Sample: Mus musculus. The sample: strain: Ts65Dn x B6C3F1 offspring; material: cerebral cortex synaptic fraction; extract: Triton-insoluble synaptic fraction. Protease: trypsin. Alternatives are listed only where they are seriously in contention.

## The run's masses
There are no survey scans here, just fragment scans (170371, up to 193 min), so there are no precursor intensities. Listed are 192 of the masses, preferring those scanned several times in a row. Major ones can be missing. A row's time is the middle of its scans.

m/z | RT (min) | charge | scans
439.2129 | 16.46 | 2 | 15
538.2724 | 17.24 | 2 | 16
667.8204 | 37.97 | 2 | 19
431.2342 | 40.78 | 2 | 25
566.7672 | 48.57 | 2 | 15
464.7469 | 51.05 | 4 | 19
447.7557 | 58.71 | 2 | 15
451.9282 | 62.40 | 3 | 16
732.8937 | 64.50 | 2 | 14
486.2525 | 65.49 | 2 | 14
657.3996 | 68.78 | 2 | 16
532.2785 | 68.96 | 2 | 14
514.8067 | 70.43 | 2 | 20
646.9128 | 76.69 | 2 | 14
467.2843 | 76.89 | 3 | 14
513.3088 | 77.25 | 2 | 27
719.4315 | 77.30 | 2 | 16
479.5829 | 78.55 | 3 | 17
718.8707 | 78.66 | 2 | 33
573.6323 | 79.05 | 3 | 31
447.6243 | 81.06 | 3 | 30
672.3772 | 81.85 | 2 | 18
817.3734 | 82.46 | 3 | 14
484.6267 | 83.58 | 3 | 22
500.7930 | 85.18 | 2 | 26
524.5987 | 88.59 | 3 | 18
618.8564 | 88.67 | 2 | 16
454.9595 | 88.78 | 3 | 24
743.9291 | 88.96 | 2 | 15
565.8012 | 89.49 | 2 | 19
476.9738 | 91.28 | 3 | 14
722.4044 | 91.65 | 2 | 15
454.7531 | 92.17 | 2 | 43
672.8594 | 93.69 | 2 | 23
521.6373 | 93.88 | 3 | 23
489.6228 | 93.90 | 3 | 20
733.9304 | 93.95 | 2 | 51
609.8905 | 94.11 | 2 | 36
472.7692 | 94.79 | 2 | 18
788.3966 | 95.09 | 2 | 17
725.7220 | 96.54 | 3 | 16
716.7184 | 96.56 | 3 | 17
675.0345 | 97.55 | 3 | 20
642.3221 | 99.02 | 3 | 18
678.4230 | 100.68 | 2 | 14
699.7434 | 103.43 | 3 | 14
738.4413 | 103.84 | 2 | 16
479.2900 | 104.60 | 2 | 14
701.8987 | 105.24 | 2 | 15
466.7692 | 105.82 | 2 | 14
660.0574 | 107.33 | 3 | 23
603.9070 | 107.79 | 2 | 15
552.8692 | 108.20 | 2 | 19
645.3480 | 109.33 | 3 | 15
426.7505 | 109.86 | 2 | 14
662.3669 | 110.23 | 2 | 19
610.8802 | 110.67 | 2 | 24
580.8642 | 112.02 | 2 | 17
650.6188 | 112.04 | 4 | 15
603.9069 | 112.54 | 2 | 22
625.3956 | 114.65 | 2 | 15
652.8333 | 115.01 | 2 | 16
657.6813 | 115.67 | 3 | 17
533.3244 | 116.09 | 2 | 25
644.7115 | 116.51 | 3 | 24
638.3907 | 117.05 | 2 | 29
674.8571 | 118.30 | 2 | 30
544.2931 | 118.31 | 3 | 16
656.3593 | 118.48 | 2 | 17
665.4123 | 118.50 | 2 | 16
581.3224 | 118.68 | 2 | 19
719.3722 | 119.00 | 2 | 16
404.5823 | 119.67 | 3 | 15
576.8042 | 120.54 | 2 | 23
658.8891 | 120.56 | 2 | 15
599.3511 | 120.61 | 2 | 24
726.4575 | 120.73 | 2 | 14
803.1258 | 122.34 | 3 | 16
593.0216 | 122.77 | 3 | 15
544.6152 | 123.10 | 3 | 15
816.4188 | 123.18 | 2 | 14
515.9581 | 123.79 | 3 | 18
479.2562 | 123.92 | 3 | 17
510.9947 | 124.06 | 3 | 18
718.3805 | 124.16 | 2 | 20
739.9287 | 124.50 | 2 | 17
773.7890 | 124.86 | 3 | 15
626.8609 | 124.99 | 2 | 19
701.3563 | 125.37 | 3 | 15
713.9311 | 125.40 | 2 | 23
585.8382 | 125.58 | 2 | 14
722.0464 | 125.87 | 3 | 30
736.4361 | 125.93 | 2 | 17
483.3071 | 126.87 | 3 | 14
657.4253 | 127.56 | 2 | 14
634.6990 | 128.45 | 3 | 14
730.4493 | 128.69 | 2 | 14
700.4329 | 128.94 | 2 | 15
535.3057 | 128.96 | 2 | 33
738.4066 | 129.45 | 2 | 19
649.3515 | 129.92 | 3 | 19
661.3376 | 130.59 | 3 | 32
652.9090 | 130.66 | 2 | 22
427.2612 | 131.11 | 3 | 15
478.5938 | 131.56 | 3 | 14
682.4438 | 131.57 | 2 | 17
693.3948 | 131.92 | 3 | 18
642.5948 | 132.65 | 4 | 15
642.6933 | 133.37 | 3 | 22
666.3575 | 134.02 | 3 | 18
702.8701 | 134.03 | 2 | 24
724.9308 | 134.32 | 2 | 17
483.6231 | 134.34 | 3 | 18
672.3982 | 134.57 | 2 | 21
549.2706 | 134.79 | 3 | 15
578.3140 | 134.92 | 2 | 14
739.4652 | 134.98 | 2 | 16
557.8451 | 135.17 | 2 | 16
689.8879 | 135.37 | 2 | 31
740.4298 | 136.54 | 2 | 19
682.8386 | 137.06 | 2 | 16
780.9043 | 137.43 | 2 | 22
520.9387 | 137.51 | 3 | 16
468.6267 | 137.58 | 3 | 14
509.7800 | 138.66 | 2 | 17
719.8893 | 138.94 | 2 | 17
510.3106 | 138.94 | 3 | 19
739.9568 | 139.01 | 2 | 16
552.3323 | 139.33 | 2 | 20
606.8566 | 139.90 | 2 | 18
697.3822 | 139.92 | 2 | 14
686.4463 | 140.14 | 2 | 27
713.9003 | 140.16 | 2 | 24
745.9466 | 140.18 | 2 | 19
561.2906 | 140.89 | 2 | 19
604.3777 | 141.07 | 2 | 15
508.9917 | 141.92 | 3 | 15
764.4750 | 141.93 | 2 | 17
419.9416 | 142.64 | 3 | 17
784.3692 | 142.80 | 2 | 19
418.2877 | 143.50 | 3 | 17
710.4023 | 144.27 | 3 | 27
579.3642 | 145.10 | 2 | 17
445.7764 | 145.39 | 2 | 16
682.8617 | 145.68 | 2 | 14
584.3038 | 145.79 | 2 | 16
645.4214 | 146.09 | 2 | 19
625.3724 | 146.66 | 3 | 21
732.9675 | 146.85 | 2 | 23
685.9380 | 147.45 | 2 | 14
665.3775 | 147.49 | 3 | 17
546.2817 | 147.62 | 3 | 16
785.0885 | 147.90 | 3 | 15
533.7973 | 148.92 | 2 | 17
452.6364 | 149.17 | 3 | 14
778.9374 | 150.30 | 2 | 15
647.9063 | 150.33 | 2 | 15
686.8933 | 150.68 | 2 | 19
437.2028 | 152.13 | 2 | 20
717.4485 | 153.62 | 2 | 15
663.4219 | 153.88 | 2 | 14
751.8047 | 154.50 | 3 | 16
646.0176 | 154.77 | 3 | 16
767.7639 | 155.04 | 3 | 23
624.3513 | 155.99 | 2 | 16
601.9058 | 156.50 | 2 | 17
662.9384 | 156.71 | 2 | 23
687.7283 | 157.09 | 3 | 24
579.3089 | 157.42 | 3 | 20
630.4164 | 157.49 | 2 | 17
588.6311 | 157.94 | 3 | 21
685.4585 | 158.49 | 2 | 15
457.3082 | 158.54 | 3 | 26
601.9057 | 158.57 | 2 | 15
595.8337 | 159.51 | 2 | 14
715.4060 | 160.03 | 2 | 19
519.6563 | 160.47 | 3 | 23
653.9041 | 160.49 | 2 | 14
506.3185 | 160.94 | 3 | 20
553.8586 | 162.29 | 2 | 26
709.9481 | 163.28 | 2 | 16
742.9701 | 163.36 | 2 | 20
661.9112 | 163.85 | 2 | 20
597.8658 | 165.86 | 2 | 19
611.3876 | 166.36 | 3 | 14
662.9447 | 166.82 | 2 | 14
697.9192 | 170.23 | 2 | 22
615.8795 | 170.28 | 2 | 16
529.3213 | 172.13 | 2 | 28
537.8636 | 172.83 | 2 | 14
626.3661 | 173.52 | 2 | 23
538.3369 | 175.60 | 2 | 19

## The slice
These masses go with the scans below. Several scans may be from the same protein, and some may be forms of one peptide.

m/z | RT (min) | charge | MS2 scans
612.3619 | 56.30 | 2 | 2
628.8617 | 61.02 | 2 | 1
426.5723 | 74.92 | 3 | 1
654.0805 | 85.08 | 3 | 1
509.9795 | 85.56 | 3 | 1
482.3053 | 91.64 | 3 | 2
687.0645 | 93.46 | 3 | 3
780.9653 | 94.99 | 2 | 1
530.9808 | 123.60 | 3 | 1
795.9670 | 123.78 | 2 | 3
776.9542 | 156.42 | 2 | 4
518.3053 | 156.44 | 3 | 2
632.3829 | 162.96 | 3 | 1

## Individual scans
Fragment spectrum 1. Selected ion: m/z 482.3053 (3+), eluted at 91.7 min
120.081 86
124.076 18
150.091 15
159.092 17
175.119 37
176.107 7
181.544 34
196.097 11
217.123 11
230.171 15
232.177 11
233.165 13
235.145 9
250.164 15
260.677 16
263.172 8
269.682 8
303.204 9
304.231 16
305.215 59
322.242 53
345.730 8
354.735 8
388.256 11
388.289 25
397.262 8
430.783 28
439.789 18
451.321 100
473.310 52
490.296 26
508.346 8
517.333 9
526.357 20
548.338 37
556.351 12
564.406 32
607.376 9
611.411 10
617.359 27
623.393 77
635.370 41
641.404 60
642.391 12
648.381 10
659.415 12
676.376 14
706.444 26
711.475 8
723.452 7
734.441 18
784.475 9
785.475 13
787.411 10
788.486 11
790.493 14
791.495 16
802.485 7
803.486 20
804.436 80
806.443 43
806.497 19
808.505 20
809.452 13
Ions assigned: 451.321 = y1 +K(tmtpro), 564.406 = y2 +I, 711.475 = y3 +F, 548.338 = b2 +K(tmtpro)D, 635.370 = b3 +S, 734.441 = b4 +V, 397.262 = y4-NH3++, 617.359 = b3-H2O, 607.376 = a3, 706.444 = a4, 120.081 = F immonium, 305.215 = tag ion
Peptide: K(tmtpro)DSVFIK(tmtpro) (confidence 0.75)

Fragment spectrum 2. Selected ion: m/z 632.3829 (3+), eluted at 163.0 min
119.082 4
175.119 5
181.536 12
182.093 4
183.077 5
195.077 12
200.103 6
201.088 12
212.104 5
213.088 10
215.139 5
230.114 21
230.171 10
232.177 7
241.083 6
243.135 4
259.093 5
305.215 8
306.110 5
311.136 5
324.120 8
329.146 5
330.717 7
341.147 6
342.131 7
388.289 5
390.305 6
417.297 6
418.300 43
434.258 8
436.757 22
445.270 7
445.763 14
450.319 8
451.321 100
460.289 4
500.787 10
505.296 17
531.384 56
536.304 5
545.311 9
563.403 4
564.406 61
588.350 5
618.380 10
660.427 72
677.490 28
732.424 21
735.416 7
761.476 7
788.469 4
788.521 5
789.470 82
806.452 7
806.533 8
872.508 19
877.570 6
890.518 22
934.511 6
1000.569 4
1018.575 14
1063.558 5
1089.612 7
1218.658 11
Ions assigned: 451.321 = y1 +K(tmtpro), 564.406 = y2 +L, 677.490 = y3 +L, 806.533 = y4 +E, 877.570 = y5 +A, 418.300 = b1 +(tmtpro)-L, 531.384 = b2 +L, 660.427 = b3 +E, 789.470 = b4 +E, 890.518 = b5 +T, 1018.575 = b6 +Q, 1089.612 = b7 +A, 1218.658 = b8 +E, 788.521 = y4-H2O, 872.508 = b5-H2O, 1000.569 = b6-H2O, 390.305 = a1, 761.476 = a4, 183.077 = internal AE-H2O, 200.103 = internal QA, 201.088 = internal AE, 212.104 = internal TQ-H2O, 215.139 = internal LE-CO, 230.114 = internal TQ, 241.083 = internal EE-H2O, 243.135 = internal LE, 259.093 = internal EE, 311.136 = internal QAE-H2O, 329.146 = internal QAE, 305.215 = tag ion
Peptide: (tmtpro)-LLEETQAELLK(tmtpro) (confidence 0.99)
Another precursor seems to contribute: (tmtpro)-EAINVEQAFQTIAR (3+), giving 175.119 = y1, 460.289 = y4, 505.296 = b2, 588.350 = y5, 618.380 = b3, 732.424 = b4, 735.416 = y6, 806.452 = y7, 934.511 = y8, 1063.558 = y9

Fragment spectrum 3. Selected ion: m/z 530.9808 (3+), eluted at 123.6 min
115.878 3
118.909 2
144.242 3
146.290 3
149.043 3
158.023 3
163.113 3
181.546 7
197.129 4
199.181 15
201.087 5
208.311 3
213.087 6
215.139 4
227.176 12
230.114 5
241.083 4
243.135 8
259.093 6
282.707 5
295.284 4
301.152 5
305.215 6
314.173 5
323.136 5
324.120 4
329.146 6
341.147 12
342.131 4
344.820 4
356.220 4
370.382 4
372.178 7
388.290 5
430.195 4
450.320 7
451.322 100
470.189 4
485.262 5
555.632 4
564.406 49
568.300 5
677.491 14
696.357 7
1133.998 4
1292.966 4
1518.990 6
Relative to scan 2, this peptide measures about 304.21 Da lighter. The peaks in common include that scan's y1, y2 and y3. Shifted by that mass: that scan's b2 to 227.176, b3 to 356.220, b4 to 485.262.
Ions assigned: 451.322 = y1 +K(tmtpro), 564.406 = y2 +L, 282.707 = y2++, 677.491 = y3 +L, 227.176 = b2 +LL, 356.220 = b3 +E, 485.262 = b4 +E, 568.300 = b5-H2O, 696.357 = b6-H2O, 199.181 = a2, 201.087 = internal AE, 215.139 = internal LE-CO, 230.114 = internal TQ, 241.083 = internal EE-H2O, 243.135 = internal LE, 259.093 = internal EE, 301.152 = internal TQA, 314.173 = internal AEL, 329.146 = internal QAE, 372.178 = internal LEE, 430.195 = internal ETQA, 305.215 = tag ion
Peptide: LLEETQAELLK(tmtpro) (confidence 0.99)

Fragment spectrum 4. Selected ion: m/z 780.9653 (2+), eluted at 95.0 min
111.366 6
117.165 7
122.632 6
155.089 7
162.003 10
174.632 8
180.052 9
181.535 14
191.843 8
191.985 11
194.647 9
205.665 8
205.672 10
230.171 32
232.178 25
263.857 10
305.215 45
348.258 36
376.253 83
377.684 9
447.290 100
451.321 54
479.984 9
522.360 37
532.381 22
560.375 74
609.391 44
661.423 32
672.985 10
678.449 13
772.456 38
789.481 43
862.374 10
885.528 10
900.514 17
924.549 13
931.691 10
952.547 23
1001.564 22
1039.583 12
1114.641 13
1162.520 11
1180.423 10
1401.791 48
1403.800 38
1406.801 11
Ions assigned: 451.321 = y1 +K(tmtpro), 522.360 = y2 +A, 609.391 = y3 +S, 772.456 = y4 +Y, 900.514 = y5 +Q, 1001.564 = y6 +T, 1114.641 = y7 +L, 376.253 = b1 +(tmtpro)-A, 447.290 = b2 +A, 560.375 = b3 +L, 661.423 = b4 +T, 789.481 = b5 +Q, 952.547 = b6 +Y, 1039.583 = b7 +S, 348.258 = a1, 532.381 = a3, 924.549 = a6, 305.215 = tag ion
Peptide: (tmtpro)-AALTQYSAK(tmtpro) (confidence 0.99)

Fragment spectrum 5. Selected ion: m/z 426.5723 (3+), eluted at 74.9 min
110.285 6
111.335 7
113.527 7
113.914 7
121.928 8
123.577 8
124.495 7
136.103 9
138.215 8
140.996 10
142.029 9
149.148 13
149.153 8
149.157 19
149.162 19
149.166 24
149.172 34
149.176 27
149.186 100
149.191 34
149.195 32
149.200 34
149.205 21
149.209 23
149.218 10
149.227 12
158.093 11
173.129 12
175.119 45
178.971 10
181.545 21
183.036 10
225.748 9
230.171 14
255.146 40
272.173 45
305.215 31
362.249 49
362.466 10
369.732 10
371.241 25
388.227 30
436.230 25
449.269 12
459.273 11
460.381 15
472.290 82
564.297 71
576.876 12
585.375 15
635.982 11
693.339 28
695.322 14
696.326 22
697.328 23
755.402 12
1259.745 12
Ions assigned: 175.119 = y1 +R, 272.173 = y2 +P, 371.241 = y3 +V, 472.290 = y4 +T, 585.375 = y5 +L, 449.269 = b2 +(tmtpro)-GS, 564.297 = b3 +D, 693.339 = b4 +E, 158.093 = y1-NH3, 255.146 = y2-NH3, 305.215 = tag ion
Peptide: (tmtpro)-GSDELTVPR (confidence 0.99)

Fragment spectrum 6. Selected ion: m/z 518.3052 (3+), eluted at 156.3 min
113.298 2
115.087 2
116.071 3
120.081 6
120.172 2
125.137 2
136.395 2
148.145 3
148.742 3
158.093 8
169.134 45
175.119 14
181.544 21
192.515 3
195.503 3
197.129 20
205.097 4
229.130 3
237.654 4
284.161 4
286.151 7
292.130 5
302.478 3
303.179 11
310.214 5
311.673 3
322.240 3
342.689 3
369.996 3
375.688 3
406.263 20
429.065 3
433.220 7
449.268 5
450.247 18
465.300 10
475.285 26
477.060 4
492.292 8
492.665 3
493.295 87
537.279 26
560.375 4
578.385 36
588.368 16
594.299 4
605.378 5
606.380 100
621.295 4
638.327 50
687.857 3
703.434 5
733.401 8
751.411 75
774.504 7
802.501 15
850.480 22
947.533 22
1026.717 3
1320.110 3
Ions assigned: 175.119 = y1 +R, 303.179 = y3 +GA, 450.247 = y4 +F, 537.279 = y5 +S, 638.327 = y6 +T, 751.411 = y7 +L, 850.480 = y8 +V, 947.533 = y9 +P, 406.263 = b1 +(tmtpro)-T, 493.295 = b2 +S, 606.380 = b3 +I, 703.434 = b4 +P, 802.501 = b5 +V, 158.093 = y1-NH3, 229.130 = y2-NH3, 286.151 = y3-NH3, 433.220 = y4-NH3, 621.295 = y6-NH3, 733.401 = y7-H2O, 475.285 = b2-H2O, 588.368 = b3-H2O, 465.300 = a2, 578.385 = a3, 774.504 = a5, 169.134 = internal PV-CO, 197.129 = internal PV, 205.097 = internal FG, 292.130 = internal SFG, 310.214 = internal IPV, 120.081 = F immonium
Peptide: (tmtpro)-TSIPVLTSFGAR (confidence 0.99)

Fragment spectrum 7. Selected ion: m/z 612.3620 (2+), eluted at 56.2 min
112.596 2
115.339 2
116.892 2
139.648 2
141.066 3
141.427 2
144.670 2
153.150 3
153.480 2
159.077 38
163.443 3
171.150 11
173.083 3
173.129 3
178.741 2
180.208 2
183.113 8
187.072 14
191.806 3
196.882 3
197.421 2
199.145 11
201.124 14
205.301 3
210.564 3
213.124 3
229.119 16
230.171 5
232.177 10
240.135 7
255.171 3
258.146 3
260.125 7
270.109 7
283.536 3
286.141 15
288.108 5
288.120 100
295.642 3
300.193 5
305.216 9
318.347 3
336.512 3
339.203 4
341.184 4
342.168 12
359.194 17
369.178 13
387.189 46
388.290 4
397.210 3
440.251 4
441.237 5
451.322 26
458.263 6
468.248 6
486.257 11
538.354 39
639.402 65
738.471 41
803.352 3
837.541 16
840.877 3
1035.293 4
Ions assigned: 451.322 = y1 +K(tmtpro), 538.354 = y2 +S, 639.402 = y3 +T, 738.471 = y4 +V, 837.541 = y5 +V, 159.077 = b2 +TG, 288.120 = b3 +E, 387.189 = b4 +V, 486.257 = b5 +V, 141.066 = b2-H2O, 270.109 = b3-H2O, 369.178 = b4-H2O, 468.248 = b5-H2O, 260.125 = a3, 359.194 = a4, 458.263 = a5, 171.150 = internal VV-CO, 173.129 = internal VT-CO, 183.113 = internal VT-H2O, 187.072 = internal GE, 199.145 = internal VV, 201.124 = internal VT, 229.119 = internal EV, 286.141 = internal GEV, 300.193 = internal VVT, 305.216 = tag ion
Peptide: TGEVVVTSK(tmtpro) (confidence 0.99)

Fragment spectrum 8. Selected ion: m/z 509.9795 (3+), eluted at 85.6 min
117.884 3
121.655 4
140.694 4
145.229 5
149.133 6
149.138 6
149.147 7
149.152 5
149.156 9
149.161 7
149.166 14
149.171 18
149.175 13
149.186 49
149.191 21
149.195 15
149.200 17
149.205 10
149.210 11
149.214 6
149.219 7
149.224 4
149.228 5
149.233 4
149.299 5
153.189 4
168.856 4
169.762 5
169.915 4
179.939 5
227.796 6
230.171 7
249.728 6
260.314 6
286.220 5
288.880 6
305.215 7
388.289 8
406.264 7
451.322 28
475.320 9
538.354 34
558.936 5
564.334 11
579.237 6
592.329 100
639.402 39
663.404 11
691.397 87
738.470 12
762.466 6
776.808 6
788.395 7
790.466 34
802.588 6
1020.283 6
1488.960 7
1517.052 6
Compared with scan 7, this peptide measures about 304.21 Da heavier. Recurring here: scan 7's y1, y2, y3 and y4. Moved by the same mass: scan 7's b3 to 592.329, b4 to 691.397, b5 to 790.466.
Ions assigned: 451.322 = y1 +K(tmtpro), 538.354 = y2 +S, 639.402 = y3 +T, 738.470 = y4 +V, 406.264 = b1 +(tmtpro)-T, 592.329 = b3 +GE, 691.397 = b4 +V, 790.466 = b5 +V, 564.334 = a3, 663.404 = a4, 762.466 = a5, 305.215 = tag ion
Peptide: (tmtpro)-TGEVVVTSK(tmtpro) (confidence 0.99)

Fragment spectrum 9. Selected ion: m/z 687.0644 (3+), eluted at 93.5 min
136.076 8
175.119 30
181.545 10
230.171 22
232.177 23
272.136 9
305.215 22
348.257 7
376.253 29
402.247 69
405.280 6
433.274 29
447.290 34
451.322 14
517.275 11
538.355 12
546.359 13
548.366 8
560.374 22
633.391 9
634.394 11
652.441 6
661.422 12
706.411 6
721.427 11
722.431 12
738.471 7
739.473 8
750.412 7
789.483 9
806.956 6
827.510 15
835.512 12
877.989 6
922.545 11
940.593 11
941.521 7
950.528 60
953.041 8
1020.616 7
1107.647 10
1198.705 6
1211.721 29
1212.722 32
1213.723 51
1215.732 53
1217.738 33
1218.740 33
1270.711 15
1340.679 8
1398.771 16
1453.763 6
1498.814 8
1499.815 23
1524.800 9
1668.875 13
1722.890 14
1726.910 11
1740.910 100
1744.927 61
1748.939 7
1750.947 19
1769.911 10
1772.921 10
Against scan 4, the neutral mass is about 498.26 Da heavier. Shared peaks include that scan's b1, b2, b3, b4 and b5. Moved by the same mass: that scan's y2 to 1020.616 (y6 here), y3 to 1107.647 (y7 here), y4 to 1270.711 (y8 here), y5 to 1398.771 (y9 here), y6 to 1499.815 (y10 here).
Ions assigned: 175.119 = y1 +R, 402.247 = y3 +IN, 517.275 = y4 +D, 1020.616 = y6 +AK(tmtpro), 1107.647 = y7 +S, 1270.711 = y8 +Y, 1398.771 = y9 +Q, 1499.815 = y10 +T, 750.412 = y10++, 806.956 = y11++ +L, 376.253 = b1 +(tmtpro)-A, 447.290 = b2 +A, 560.374 = b3 +L, 661.422 = b4 +T, 789.483 = b5 +Q, 272.136 = y2-NH3, 348.257 = a1, 706.411 = internal SAK(tmtpro)D, 136.076 = Y immonium, 305.215 = tag ion
Peptide: (tmtpro)-AALTQYSAK(tmtpro)DINR (confidence 0.99)

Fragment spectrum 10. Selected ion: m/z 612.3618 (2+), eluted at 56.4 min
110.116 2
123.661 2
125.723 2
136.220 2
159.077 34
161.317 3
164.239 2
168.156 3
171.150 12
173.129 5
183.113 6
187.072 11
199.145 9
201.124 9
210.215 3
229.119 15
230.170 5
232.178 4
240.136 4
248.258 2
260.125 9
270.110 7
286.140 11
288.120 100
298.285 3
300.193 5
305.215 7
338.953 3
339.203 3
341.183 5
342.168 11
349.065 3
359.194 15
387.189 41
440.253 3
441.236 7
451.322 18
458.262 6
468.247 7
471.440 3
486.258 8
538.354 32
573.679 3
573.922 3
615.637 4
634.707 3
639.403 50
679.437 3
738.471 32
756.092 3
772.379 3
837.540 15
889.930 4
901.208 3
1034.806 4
The same precursor as scan 7 and at about the same time. The peaks in common include that scan's b3, b4, b5, y1, y2, y3, y4 and y5.
Ions assigned: 451.322 = y1 +K(tmtpro), 538.354 = y2 +S, 639.403 = y3 +T, 738.471 = y4 +V, 837.540 = y5 +V, 159.077 = b2 +TG, 288.120 = b3 +E, 387.189 = b4 +V, 486.258 = b5 +V, 270.110 = b3-H2O, 468.247 = b5-H2O, 260.125 = a3, 359.194 = a4, 458.262 = a5, 171.150 = internal VV-CO, 173.129 = internal VT-CO, 183.113 = internal VT-H2O, 187.072 = internal GE, 199.145 = internal VV, 201.124 = internal VT, 229.119 = internal EV, 286.140 = internal GEV, 300.193 = internal VVT, 305.215 = tag ion
Peptide: TGEVVVTSK(tmtpro) (confidence 0.99)

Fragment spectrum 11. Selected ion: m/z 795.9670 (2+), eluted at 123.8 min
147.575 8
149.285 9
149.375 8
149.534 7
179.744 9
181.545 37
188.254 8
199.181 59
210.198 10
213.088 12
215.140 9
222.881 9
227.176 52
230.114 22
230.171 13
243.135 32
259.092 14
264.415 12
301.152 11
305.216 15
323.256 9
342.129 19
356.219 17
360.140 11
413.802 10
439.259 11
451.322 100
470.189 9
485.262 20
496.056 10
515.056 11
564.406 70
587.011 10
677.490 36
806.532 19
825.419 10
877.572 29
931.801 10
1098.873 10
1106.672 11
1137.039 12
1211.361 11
The same neutral mass as scan 3, in a different charge state and at about the same time. Recurring here: that scan's b2, b3, b4, y1, y2 and y3.
Ions assigned: 451.322 = y1 +K(tmtpro), 564.406 = y2 +L, 677.490 = y3 +L, 806.532 = y4 +E, 877.572 = y5 +A, 1106.672 = y7 +TQ, 227.176 = b2 +LL, 356.219 = b3 +E, 485.262 = b4 +E, 199.181 = a2, 215.140 = internal LE-CO, 230.114 = internal TQ, 243.135 = internal LE, 259.092 = internal EE, 301.152 = internal TQA, 342.129 = internal EET-H2O, 360.140 = internal EET, 305.216 = tag ion
Peptide: LLEETQAELLK(tmtpro) (confidence 0.99)

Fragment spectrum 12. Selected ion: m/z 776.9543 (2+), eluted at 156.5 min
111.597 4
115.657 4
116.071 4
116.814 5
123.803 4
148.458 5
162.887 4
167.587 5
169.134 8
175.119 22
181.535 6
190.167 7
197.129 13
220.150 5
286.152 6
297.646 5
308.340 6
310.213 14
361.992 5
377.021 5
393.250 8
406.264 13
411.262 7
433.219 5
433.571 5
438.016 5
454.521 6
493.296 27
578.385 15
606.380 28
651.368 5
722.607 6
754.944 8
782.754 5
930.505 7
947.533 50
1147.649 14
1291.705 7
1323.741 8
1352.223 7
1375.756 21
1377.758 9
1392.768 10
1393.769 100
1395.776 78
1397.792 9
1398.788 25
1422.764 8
Same neutral mass as scan 6, at another charge and at about the same time. The peaks in common include that scan's b1, b2, b3, y1 and y9.
Ions assigned: 175.119 = y1 +R, 947.533 = y9, 1147.649 = y11 +SI, 406.264 = b1 +(tmtpro)-T, 493.296 = b2 +S, 606.380 = b3 +I, 286.152 = y3-NH3, 433.219 = y4-NH3, 930.505 = y9-NH3, 578.385 = a3, 310.213 = internal IPV, 411.262 = internal PVLT
Peptide: (tmtpro)-TSIPVLTSFGAR (confidence 0.90)

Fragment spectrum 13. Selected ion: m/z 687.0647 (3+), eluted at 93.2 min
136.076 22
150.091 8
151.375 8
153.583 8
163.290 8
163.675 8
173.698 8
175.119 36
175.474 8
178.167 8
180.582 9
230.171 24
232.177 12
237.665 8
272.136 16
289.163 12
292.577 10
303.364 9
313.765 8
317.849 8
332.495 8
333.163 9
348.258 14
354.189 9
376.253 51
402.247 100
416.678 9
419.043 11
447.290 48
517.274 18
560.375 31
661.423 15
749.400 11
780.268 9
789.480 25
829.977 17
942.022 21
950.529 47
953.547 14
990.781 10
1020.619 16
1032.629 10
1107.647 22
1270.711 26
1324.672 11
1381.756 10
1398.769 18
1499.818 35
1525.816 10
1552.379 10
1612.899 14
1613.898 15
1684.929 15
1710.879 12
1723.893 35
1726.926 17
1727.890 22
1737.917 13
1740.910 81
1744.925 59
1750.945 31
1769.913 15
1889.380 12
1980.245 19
Same precursor as scan 9 and at about the same time. Recurring here: that scan's y1, y3, y4, y6, y7, y8, y9 and y10.
Ions assigned: 175.119 = y1 +R, 289.163 = y2 +N, 402.247 = y3 +I, 517.274 = y4 +D, 1020.619 = y6 +AK(tmtpro), 1107.647 = y7 +S, 1270.711 = y8 +Y, 1398.769 = y9 +Q, 1499.818 = y10 +T, 1612.899 = y11 +L, 376.253 = b1 +(tmtpro)-A, 447.290 = b2 +A, 560.375 = b3 +L, 661.423 = b4 +T, 789.480 = b5 +Q, 272.136 = y2-NH3, 1381.756 = y9-NH3, 348.258 = a1, 136.076 = Y immonium, 1613.898 = y11 13C
Peptide: (tmtpro)-AALTQYSAK(tmtpro)DINR (confidence 0.99)

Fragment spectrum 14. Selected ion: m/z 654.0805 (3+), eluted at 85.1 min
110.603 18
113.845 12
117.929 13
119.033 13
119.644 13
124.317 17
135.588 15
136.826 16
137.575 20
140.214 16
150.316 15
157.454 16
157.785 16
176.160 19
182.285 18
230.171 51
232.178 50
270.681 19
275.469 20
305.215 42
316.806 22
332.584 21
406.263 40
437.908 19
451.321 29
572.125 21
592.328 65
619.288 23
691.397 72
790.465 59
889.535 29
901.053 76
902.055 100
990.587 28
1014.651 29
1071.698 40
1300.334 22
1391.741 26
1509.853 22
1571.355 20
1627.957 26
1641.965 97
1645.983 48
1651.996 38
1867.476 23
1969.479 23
Compared with scan 8, this peptide measures about 432.30 Da heavier. Recurring here: scan 8's b1, b3, b4, b5 and y1. Shifted by that mass: scan 8's y3 to 1071.698 (y4 here).
Ions assigned: 451.321 = y1 +K(tmtpro), 1071.698 = y4 +TSK(tmtpro), 406.263 = b1 +(tmtpro)-T, 592.328 = b3 +GE, 691.397 = b4 +V, 790.465 = b5 +V, 889.535 = b6 +V, 990.587 = b7 +T, 305.215 = tag ion
Peptide: (tmtpro)-TGEVVVTSK(tmtpro)K(tmtpro) (confidence 0.99)

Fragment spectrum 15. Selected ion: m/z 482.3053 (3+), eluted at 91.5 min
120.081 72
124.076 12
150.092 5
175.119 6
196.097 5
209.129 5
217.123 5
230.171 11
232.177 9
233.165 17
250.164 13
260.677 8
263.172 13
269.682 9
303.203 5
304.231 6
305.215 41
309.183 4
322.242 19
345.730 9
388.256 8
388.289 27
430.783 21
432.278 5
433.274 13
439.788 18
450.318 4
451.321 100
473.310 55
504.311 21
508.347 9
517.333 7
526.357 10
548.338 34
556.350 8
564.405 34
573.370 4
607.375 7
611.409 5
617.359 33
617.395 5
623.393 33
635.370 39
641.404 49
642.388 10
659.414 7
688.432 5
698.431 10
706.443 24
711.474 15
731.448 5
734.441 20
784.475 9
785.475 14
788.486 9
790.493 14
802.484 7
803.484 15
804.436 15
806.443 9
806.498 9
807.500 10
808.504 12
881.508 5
Ions assigned: 451.321 = y1 +K(tmtpro), 564.405 = y2 +I, 711.474 = y3 +F, 548.338 = b2 +K(tmtpro)D, 635.370 = b3 +S, 734.441 = b4 +V, 881.508 = b5 +F, 617.359 = b3-H2O, 309.183 = b3-H2O++, 607.375 = a3, 706.443 = a4, 120.081 = F immonium, 305.215 = tag ion
Peptide: K(tmtpro)DSVFIK(tmtpro) (confidence 0.75)

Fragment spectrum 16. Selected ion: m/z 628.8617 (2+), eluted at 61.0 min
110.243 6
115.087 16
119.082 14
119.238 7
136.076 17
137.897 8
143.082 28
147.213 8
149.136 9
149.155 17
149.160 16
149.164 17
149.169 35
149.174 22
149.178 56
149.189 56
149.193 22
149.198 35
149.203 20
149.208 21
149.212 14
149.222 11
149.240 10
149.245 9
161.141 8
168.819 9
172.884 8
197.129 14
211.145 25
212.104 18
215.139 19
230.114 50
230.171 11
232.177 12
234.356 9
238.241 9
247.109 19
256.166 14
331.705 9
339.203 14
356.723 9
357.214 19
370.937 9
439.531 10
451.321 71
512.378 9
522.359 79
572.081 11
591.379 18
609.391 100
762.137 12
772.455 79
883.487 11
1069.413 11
Relative to scan 4, the neutral mass is about 304.21 Da lighter. Recurring here: that scan's y1, y2, y3 and y4. Shifted by that mass: that scan's b2 to 143.082, b3 to 256.166, b4 to 357.214.
Ions assigned: 451.321 = y1 +K(tmtpro), 522.359 = y2 +A, 609.391 = y3 +S, 772.455 = y4 +Y, 143.082 = b2 +AA, 256.166 = b3 +L, 357.214 = b4 +T, 591.379 = y3-H2O, 883.487 = y5-NH3, 339.203 = b4-H2O, 115.087 = a2, 136.076 = Y immonium
Peptide: AALTQYSAK(tmtpro) (confidence 0.99)

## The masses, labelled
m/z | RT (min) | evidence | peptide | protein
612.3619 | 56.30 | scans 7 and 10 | TGEVVVTSK(tmtpro) | Srcin1
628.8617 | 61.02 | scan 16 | AALTQYSAK(tmtpro) | Srcin1
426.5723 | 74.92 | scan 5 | (tmtpro)-GSDELTVPR | Srcin1
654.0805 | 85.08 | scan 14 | (tmtpro)-TGEVVVTSK(tmtpro)K(tmtpro) | Srcin1
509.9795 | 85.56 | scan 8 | (tmtpro)-TGEVVVTSK(tmtpro) | Srcin1
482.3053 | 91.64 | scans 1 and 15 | K(tmtpro)DSVFIK(tmtpro) (uncertain) | Srcin1, if the peptide is right
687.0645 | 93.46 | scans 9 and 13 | (tmtpro)-AALTQYSAK(tmtpro)DINR | Srcin1
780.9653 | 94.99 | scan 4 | (tmtpro)-AALTQYSAK(tmtpro) | Srcin1
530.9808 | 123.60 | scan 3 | LLEETQAELLK(tmtpro) | Srcin1
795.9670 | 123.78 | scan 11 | LLEETQAELLK(tmtpro) | Srcin1
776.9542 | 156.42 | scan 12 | (tmtpro)-TSIPVLTSFGAR | Srcin1
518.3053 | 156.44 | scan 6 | (tmtpro)-TSIPVLTSFGAR | Srcin1
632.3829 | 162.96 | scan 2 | (tmtpro)-LLEETQAELLK(tmtpro) | Srcin1

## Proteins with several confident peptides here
- Scans 2, 3, 4, 5, 6, 7, 8, 9, 10, 11, 12, 13, 14 and 16: 7 peptides of SRC kinase signaling inhibitor 1 (Srcin1, Q9QWI6). These scans cover residues 987-1010, 1053-1061, 1091-1100 and 1233-1244 of its 1250 residues. Scans 1 and 15 may belong here too.